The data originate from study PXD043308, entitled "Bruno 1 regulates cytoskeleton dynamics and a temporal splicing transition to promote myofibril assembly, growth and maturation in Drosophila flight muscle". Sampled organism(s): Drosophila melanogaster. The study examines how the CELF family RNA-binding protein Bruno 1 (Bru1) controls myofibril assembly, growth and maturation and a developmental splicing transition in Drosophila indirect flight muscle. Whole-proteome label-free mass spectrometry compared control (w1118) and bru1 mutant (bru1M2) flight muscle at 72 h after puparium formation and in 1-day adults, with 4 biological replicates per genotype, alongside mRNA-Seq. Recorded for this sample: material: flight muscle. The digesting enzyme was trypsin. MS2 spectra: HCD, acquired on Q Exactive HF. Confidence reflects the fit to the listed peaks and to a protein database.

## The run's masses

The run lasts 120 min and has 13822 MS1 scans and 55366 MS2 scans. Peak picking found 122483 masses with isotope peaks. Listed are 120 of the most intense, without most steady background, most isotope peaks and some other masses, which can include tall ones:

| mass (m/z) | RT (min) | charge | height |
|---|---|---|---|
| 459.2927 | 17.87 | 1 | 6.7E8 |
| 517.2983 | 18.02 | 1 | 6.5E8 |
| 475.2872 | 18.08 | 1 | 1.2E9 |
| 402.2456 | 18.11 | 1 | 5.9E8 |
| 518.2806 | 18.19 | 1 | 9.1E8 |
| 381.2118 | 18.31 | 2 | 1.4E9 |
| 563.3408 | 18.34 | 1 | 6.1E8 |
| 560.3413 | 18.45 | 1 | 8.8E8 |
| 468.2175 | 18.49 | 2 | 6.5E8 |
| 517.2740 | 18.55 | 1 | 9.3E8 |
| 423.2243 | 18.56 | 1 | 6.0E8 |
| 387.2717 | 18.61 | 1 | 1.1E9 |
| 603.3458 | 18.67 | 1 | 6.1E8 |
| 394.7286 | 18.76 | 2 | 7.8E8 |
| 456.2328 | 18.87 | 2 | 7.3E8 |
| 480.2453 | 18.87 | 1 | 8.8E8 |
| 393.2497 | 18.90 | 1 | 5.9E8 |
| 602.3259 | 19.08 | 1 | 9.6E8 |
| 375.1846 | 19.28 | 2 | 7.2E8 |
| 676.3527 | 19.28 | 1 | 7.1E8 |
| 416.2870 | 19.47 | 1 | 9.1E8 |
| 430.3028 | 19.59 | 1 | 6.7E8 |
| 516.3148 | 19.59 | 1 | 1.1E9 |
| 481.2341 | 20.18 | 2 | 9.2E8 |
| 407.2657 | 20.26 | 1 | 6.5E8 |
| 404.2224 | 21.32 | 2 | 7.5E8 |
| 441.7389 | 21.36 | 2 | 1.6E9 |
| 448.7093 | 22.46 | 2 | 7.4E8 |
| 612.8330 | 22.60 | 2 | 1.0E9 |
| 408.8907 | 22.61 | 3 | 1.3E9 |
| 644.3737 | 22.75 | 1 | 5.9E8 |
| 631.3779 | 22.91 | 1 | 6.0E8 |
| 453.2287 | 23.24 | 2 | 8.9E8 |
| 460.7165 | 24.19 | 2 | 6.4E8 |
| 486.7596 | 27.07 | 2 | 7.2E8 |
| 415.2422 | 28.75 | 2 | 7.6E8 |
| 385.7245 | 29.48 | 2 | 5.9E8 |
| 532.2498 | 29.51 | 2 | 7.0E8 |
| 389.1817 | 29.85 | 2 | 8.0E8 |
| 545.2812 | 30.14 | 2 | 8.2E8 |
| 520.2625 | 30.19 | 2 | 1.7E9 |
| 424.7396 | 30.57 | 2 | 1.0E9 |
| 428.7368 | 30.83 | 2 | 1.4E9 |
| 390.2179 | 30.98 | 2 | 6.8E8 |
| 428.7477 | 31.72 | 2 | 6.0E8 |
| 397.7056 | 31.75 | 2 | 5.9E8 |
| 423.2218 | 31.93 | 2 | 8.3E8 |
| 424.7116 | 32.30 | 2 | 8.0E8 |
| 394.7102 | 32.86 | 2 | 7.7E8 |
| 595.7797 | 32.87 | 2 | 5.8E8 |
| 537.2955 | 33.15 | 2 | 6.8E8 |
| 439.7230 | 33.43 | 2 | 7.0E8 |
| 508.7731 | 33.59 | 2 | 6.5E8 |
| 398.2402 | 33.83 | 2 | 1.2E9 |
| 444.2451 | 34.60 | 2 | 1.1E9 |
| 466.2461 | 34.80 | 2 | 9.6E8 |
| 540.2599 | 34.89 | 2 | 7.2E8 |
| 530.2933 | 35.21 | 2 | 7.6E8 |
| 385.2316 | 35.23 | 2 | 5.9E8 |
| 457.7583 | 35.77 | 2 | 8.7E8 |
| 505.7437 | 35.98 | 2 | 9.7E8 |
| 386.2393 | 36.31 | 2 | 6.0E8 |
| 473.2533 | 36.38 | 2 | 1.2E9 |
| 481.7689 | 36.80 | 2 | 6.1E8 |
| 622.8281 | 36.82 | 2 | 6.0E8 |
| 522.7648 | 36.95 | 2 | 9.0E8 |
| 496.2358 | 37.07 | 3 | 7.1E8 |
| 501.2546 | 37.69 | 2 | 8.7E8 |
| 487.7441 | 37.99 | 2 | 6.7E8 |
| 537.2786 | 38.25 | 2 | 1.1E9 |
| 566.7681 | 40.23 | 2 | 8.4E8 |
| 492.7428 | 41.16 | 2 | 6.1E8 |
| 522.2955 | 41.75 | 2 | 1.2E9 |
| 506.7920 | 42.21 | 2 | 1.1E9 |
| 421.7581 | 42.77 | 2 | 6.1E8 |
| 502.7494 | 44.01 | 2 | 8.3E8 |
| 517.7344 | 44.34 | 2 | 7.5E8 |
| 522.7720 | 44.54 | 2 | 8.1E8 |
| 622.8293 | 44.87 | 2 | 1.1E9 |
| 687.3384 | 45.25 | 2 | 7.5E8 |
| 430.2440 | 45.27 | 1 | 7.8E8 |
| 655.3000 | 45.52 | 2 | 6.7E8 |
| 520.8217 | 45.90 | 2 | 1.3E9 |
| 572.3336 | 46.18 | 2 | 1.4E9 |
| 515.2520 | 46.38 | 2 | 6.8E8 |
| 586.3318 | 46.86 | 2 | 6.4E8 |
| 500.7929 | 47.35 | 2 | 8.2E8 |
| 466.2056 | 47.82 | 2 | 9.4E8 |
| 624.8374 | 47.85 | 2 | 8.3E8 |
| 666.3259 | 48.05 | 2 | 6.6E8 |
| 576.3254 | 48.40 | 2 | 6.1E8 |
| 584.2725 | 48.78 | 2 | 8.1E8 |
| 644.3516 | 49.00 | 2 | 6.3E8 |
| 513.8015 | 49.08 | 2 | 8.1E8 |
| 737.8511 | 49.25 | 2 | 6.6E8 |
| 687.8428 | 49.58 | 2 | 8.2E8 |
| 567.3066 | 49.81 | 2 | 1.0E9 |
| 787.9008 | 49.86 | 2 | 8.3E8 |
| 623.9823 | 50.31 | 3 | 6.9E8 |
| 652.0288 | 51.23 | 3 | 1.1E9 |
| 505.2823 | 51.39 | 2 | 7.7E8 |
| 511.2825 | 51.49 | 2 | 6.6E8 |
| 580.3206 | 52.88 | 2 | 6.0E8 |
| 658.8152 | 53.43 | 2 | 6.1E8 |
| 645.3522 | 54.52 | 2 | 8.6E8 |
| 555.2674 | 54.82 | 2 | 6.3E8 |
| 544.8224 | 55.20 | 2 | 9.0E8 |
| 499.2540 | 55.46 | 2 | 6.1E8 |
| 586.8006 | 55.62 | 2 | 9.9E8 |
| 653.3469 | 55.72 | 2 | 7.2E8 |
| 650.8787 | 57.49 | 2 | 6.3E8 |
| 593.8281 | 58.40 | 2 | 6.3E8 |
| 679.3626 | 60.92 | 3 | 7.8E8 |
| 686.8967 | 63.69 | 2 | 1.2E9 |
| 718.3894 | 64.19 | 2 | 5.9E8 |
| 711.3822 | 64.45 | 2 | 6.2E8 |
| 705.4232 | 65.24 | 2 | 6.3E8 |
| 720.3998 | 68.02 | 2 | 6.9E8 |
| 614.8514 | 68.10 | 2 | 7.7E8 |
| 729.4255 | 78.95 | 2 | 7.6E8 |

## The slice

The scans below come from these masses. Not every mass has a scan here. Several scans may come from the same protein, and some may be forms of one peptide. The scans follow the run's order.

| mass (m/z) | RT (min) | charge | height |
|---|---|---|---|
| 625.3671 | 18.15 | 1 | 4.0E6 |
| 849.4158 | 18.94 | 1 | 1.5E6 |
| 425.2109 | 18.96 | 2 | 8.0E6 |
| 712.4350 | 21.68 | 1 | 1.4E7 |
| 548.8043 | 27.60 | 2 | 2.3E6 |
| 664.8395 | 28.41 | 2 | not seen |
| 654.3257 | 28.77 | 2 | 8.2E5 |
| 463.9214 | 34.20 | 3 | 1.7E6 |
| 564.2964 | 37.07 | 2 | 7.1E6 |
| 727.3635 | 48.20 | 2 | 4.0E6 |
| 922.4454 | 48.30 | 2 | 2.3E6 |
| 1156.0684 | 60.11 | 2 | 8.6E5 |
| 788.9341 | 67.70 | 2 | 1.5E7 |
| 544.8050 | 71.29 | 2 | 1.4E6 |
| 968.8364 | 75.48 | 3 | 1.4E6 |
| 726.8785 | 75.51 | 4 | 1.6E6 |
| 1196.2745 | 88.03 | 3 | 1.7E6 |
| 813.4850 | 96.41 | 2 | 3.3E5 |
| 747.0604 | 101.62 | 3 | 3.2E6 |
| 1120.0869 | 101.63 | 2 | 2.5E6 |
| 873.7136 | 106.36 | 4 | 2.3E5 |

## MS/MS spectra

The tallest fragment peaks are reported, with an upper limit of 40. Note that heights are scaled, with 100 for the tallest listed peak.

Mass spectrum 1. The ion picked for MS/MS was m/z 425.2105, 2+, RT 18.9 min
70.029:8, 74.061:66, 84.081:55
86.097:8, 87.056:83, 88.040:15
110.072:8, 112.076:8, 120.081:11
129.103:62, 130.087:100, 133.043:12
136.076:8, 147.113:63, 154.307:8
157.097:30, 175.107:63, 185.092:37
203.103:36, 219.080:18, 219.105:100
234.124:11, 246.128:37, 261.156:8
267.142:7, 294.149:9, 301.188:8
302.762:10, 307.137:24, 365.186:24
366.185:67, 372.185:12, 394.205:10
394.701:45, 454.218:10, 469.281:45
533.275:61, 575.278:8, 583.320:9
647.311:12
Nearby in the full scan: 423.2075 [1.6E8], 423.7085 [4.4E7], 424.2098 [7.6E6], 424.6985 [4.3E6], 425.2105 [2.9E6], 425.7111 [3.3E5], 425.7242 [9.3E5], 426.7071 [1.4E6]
Match: TTNPAAM[Oxidation]K
ID confidence: high
Annotated peaks:
a1	74.061
immonium K-NH3	84.081
immonium N	87.056
y1-H2O	129.103
y1-NH3	130.087
y1	147.113
a2	175.107
b2-H2O	185.092
b2	203.103
y5^2	267.142
y2	294.149
y3-CH4SO	301.188
y3	365.186
y5-CH4SO	469.281
y5	533.275
y6-CH4SO	583.320

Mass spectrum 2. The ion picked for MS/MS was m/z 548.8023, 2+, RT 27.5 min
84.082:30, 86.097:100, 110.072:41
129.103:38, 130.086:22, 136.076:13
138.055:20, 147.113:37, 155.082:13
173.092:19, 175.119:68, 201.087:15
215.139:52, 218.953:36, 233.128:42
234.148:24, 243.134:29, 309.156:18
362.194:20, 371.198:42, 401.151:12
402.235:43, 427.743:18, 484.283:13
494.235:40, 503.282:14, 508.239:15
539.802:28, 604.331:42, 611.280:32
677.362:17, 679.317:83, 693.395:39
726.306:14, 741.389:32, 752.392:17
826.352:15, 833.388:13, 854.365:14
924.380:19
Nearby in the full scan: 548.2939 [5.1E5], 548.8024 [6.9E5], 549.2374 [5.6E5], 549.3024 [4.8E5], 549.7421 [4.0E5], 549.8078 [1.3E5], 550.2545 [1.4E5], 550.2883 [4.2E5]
Match: EIIHTTPASK
ID confidence: high
Annotated peaks:
immonium K-NH3	84.082
immonium L/I	86.097
immonium H	110.072
y1-H2O	129.103
y1-NH3	130.086
y1	147.113
a2	215.139
y2	234.148
b2	243.134
y7-H2O^2	362.194
y7^2	371.198
y4	402.235
y8^2	427.743
y9^2	484.283
y5	503.282
prec-H2O^2	539.802
y6	604.331
b6-H2O	677.362
y7	741.389

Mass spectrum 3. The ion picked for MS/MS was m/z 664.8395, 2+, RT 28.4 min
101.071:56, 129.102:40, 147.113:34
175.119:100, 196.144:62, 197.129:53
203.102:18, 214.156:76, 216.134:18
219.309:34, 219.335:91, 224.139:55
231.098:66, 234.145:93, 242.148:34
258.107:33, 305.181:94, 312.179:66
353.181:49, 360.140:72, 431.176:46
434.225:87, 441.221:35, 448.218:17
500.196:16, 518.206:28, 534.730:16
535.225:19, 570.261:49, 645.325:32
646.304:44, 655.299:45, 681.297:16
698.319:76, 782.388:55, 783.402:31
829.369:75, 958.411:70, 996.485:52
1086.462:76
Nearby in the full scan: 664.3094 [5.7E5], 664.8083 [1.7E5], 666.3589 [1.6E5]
Match: FK[Carbamidomethyl]DVHVNGAER
ID confidence: very low
Annotated peaks:
y1	175.119
b3	448.218
y6	645.325
y7	782.388
b6	783.402
y9	996.485

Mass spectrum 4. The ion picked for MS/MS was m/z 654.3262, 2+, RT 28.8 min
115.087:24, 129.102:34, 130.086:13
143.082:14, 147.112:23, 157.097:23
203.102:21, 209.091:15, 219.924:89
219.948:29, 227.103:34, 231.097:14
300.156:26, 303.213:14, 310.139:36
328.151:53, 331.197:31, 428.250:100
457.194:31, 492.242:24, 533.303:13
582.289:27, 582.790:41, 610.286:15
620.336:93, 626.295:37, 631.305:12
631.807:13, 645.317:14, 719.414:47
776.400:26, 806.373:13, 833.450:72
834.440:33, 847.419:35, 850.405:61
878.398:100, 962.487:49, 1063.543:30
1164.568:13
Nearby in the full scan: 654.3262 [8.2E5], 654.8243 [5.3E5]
Match: [Acetyl]-TTTENVSTERK
ID confidence: high
Annotated peaks:
y1-H2O	129.102
y1-NH3	130.086
y1	147.112
b2-H2O	227.103
y2	303.213
b3-H2O	328.151
b4-H2O	457.194
y4	533.303
y10^2	582.790
y5	620.336
prec-H2O^2	645.317
y6	719.414
y7	833.450
y8	962.487
y9	1063.543
y10	1164.568

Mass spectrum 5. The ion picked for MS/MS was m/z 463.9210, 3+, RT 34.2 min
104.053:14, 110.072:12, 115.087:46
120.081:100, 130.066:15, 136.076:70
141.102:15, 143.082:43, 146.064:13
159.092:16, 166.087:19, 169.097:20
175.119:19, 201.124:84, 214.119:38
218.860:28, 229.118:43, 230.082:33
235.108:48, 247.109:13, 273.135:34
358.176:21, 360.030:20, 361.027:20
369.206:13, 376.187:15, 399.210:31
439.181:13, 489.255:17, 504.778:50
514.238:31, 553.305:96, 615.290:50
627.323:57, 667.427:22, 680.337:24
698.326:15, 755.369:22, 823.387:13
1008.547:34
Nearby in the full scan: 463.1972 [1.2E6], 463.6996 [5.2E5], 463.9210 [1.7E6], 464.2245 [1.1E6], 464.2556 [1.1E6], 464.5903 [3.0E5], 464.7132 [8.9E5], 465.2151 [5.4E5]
Match: AAAAPPEDGPRPLK
ID confidence: medium
Annotated peaks:
a2	115.087
b2	143.082
b3	214.119
PPED internal	439.181
y9^2	504.778
y10^2	553.305
y6	667.427
y9	1008.547

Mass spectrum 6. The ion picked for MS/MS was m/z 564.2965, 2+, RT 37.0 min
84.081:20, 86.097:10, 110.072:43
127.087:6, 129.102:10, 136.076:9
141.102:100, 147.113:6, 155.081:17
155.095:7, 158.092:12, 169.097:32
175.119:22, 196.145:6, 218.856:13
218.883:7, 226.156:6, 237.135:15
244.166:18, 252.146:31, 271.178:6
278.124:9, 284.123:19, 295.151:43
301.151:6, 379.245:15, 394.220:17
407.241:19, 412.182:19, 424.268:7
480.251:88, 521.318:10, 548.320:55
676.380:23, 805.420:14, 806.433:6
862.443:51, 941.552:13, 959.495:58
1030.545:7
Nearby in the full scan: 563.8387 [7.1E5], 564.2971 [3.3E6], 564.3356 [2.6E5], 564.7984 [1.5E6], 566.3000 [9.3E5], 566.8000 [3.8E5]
Match: PAPGEQPLYR
ID confidence: high
Annotated peaks:
immonium L/I	86.097
PG-CO internal	127.087
immonium Y	136.076
a2	141.102
PG internal	155.081
y1-NH3	158.092
b2	169.097
y1	175.119
PGE internal	284.123
PGEQ internal	412.182
y8^2	480.251
y4	548.320
y5	676.380
y6	805.420
y7	862.443
y8	959.495

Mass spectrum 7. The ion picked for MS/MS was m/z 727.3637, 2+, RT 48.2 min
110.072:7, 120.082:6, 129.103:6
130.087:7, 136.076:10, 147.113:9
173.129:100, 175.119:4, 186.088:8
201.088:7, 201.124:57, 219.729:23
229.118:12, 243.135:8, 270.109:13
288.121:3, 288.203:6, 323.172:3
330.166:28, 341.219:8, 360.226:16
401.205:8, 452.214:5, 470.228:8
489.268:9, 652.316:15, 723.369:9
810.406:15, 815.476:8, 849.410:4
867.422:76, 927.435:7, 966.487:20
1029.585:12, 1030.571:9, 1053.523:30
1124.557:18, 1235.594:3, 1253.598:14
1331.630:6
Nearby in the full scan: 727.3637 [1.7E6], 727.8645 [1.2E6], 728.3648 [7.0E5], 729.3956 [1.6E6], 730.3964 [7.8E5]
Match: SIEASVGSAYENVK
ID confidence: high
Annotated peaks:
y1-H2O	129.103
y1-NH3	130.087
immonium Y	136.076
y1	147.113
a2	173.129
EA internal	201.088
b2	201.124
IE internal	243.135
EAS-H2O internal	270.109
EAS internal	288.121
b3	330.166
y3	360.226
b4	401.205
b5-H2O	470.228
y4	489.268
y6	723.369
y7	810.406
y8-H2O	849.410
y8	867.422
y9	966.487
y10	1053.523
y11	1124.557
y12-H2O	1235.594
y12	1253.598

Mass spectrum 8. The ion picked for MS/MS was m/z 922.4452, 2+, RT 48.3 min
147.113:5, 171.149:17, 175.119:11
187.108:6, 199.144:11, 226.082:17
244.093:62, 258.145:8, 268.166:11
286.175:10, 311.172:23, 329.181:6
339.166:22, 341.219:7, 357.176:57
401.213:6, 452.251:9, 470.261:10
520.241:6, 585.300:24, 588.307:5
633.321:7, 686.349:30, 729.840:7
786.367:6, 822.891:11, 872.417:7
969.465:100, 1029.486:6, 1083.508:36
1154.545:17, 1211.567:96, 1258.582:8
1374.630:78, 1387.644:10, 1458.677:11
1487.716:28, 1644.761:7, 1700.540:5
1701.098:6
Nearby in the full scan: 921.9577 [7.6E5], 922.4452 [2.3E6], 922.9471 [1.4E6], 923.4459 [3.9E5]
Match: ENILYGANPGETPSPER
ID confidence: high
Annotated peaks:
y1	175.119
b2-H2O	226.082
b2	244.093
a3	329.181
b3-H2O	339.166
NIL internal	341.219
b3	357.176
y3	401.213
b4-H2O	452.251
b4	470.261
y5	585.300
b5	633.321
y6	686.349
y8	872.417
y9	969.465
y10	1083.508
y11	1154.545
y12	1211.567
y13	1374.630
y14	1487.716

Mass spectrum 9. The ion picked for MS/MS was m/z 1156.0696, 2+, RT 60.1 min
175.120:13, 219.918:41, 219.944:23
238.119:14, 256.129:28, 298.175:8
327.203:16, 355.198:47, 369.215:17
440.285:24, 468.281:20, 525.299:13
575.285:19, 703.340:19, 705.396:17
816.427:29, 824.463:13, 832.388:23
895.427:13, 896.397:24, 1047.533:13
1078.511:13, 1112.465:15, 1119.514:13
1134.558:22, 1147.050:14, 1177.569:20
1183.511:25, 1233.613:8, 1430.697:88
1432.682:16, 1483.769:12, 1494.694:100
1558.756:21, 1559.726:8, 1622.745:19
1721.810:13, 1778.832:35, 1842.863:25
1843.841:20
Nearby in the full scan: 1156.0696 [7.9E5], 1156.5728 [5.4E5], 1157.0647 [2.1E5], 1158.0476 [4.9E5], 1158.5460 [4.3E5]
Match: FVHSDNQHLVSPEALDFLDK
ID confidence: fairly high
Annotated peaks:
b16^2	895.427
y9	1047.533
b9	1078.511
y10	1134.558
prec-H2O^2	1147.050
b10	1177.569
y11	1233.613
y13	1483.769

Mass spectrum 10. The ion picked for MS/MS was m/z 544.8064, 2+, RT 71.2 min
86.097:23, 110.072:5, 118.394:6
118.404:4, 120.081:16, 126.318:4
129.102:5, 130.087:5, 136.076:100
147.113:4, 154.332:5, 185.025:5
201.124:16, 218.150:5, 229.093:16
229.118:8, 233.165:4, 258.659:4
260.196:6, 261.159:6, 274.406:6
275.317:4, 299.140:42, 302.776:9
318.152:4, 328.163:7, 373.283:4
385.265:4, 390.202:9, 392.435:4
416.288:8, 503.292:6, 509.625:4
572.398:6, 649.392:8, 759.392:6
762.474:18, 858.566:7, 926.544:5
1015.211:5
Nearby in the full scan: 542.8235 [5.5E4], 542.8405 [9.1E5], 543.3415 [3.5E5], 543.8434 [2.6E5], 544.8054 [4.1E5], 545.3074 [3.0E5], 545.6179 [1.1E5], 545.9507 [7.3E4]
Match: YYLFELLK
ID confidence: fairly high
Annotated peaks:
immonium L/I	86.097
immonium F	120.081
y1-H2O	129.102
y1-NH3	130.087
immonium Y	136.076
y1	147.113
LF-CO internal	233.165
y2	260.196
LF internal	261.159
a2	299.140
y3	373.283
LFE internal	390.202
y5	649.392
y6	762.474

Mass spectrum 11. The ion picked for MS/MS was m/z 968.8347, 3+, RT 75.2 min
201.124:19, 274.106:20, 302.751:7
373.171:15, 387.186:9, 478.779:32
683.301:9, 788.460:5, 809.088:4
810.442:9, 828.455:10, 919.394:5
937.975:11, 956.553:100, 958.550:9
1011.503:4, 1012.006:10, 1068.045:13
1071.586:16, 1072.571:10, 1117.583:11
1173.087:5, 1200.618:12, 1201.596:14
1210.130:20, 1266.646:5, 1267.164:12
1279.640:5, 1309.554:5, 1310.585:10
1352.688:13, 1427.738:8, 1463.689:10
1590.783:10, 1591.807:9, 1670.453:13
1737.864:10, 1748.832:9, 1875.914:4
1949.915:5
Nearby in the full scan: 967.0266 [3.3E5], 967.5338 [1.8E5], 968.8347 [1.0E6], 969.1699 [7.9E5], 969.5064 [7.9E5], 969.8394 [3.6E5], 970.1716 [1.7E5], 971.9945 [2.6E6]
Match: VTGDLGQVLFHFYNLEDPASIRDAVK
ID confidence: high
Annotated peaks:
b2	201.124
b4	373.171
TGDL internal	387.186
y9^2	478.779
y7	788.460
y16^2	937.975
y9	956.553
y17^2	1011.503
y17^2+i	1012.006
y18^2	1068.045
y10	1071.586
y19^2	1117.583
y20-NH3^2	1173.087
y11	1200.618
y21-NH3^2	1201.596
y21^2	1210.130
y22^2	1266.646
y24^2	1352.688
y13	1427.738
y14	1590.783
b14	1591.807
y15	1737.864

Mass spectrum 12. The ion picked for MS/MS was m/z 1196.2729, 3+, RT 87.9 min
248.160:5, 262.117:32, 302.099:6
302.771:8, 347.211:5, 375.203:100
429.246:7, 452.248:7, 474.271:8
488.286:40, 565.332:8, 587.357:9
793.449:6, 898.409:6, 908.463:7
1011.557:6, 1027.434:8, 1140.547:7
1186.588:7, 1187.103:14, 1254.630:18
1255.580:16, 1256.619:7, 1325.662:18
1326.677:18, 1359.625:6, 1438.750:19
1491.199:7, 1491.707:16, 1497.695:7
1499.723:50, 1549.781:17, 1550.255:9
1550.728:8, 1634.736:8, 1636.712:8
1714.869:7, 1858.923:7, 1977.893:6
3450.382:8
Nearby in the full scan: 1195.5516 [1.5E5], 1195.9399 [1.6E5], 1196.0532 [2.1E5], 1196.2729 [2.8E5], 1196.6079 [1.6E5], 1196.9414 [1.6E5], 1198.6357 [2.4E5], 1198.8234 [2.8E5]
Match: unknown
Seems to contain ions of: NFILVPIAFVNEHIETLHELDIEYC[Carbamidomethyl]DELAK (3+), giving b2 262.117, b3 375.203, b4 488.286, b5 587.357, y8 1027.434, y13 1634.736

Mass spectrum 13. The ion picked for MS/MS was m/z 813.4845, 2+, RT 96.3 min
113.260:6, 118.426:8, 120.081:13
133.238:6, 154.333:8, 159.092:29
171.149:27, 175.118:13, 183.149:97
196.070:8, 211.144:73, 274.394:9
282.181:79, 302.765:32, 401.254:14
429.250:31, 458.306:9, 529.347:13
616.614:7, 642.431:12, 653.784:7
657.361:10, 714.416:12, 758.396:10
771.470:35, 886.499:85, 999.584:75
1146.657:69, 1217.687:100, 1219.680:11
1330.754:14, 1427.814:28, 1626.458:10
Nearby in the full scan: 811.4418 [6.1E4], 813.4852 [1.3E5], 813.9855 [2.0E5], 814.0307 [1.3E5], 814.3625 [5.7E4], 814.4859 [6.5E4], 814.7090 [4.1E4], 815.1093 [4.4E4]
Match: VVPLAFLDELAALVR
ID confidence: high
Annotated peaks:
immonium F	120.081
a2	171.149
y1	175.118
PL-CO internal	183.149
PL internal	211.144
PLA internal	282.181
PLAF internal	429.250
y4	458.306
y5	529.347
y6	642.431
PLAFLD internal	657.361
y13^2	714.416
y7	771.470
y8	886.499
y9	999.584
y10	1146.657
y11	1217.687
y12	1330.754
y13	1427.814

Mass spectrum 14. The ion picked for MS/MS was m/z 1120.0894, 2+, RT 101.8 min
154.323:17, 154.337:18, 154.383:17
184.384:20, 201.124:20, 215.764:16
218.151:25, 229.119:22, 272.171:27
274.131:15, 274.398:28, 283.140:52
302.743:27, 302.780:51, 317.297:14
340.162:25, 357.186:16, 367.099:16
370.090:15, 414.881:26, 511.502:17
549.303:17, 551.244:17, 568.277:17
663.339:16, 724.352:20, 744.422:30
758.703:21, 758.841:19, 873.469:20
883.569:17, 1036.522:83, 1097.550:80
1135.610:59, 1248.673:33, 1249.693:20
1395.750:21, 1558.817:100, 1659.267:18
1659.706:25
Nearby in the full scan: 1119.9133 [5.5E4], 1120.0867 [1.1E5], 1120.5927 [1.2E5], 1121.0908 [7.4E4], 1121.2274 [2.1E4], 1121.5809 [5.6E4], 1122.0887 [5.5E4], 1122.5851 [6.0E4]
Match: DLPANGLYFLVYEALQDVAK
ID confidence: high
Annotated peaks:
a2	201.124
y2	218.151
b2	229.119
PAN internal	283.140
PANG internal	340.162
b6-NH3	551.244
b6	568.277
b7-H2O	663.339
y7	744.422
y8	873.469
y9	1036.522
y10	1135.610
y11	1248.673
y12	1395.750
y13	1558.817

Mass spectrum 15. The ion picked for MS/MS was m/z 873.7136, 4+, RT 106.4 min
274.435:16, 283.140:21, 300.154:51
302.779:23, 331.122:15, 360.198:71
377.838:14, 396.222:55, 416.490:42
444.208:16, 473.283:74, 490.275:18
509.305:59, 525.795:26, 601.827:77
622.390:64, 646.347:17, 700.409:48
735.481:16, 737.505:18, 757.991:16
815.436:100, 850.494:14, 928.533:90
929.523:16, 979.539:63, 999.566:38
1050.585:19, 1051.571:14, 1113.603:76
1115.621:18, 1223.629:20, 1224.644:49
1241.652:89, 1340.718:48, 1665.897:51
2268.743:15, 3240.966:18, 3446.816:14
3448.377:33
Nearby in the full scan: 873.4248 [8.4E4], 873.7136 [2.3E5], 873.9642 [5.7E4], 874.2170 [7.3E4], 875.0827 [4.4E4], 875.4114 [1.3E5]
Match: NPAILILDEATSALDAVSENLVQNALDNLIQGR selected as M+1
ID confidence: low
Runners-up: NPAILILDEATSALDAVSEN[Deamidated]LVQNALDNLIQGR (very low)
The extra dalton could be deamidation or an isotope peak.
Annotated peaks for the leading candidate:
b3	283.140
ALD internal	300.154
SEN internal	331.122
y3	360.198
b4	396.222
SENL internal	444.208
y4	473.283
b5	509.305
b6	622.390
y6	700.409
b7	735.481
y7	815.436
b8	850.494
y8	928.533
b9	979.539
y9	999.566
b10	1050.585
y10	1113.603
y11-H2O	1223.629
y11-NH3	1224.644
y11	1241.652
y12	1340.718

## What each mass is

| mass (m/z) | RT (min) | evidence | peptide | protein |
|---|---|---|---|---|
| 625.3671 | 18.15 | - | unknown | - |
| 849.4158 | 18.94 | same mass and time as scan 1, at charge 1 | TTNPAAM[Oxidation]K | NADH dehydrogenase [ubiquinone] 1 alpha subcomplex subunit 9, mitochondrial (A0A024E3A5) |
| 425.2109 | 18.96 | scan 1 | TTNPAAM[Oxidation]K | NADH dehydrogenase [ubiquinone] 1 alpha subcomplex subunit 9, mitochondrial (A0A024E3A5) |
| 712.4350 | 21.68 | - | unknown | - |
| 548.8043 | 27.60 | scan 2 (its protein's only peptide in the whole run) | EIIHTTPASK | firl (rests on one peptide) |
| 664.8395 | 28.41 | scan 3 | FK[Carbamidomethyl]DVHVNGAER (only a guess) | NADH dehydrogenase [ubiquinone] 1 alpha subcomplex subunit 9, mitochondrial (A0A024E3A5), if the peptide is right |
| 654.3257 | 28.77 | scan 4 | [Acetyl]-TTTENVSTERK | colt |
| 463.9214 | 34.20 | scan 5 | AAAAPPEDGPRPLK (uncertain) | NADH dehydrogenase [ubiquinone] 1 alpha subcomplex subunit 9, mitochondrial (A0A024E3A5), if the peptide is right |
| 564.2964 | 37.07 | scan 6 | PAPGEQPLYR | colt |
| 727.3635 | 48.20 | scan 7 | SIEASVGSAYENVK | Uncharacterized protein, isoform O (A0A0B4K897) |
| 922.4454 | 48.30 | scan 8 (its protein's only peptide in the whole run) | ENILYGANPGETPSPER | EG:171D11.2 (rests on one peptide) |
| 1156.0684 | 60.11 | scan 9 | FVHSDNQHLVSPEALDFLDK | CkIIalpha |
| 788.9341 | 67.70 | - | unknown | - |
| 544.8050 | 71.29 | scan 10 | YYLFELLK | CkIIalpha |
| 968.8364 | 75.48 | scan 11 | VTGDLGQVLFHFYNLEDPASIRDAVK | NADH dehydrogenase [ubiquinone] 1 alpha subcomplex subunit 9, mitochondrial (A0A024E3A5) |
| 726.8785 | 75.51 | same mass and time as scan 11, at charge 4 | VTGDLGQVLFHFYNLEDPASIRDAVK | NADH dehydrogenase [ubiquinone] 1 alpha subcomplex subunit 9, mitochondrial (A0A024E3A5) |
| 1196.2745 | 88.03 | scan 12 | unknown | - |
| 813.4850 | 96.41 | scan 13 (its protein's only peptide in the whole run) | VVPLAFLDELAALVR | LD34157p (Q9VCK6) (rests on one peptide) |
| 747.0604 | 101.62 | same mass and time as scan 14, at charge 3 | DLPANGLYFLVYEALQDVAK | colt |
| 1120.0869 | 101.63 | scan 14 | DLPANGLYFLVYEALQDVAK | colt |
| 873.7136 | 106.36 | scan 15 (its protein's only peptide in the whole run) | NPAILILDEATSALDAVSENLVQNALDNLIQGR selected as M+1 (uncertain) | EG:171D11.2 (rests on one peptide) |

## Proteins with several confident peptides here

- Scans 1 and 11: 2 peptides of NADH dehydrogenase [ubiquinone] 1 alpha subcomplex subunit 9, mitochondrial (CG6020-RA, A0A024E3A5). These scans cover residues 45-52 and 106-131 of its 416 residues. Scans 3 and 5 may belong here too.
- Scans 4, 6 and 14: 3 peptides of Congested-like trachea protein (colt, Q9VQG4). These scans cover residues 2-12, 49-58 and 185-204 of its 306 residues.
- Scans 8 and 15: 2 peptides of LD18126p (EG:171D11.2, Q8SWW9). These scans cover residues 539-555 and 604-636 of its 692 residues.
- Scans 9 and 10: 2 peptides of Casein kinase II subunit alpha (CkIIalpha, P08181). These scans cover residues 133-140 and 282-301 of its 336 residues.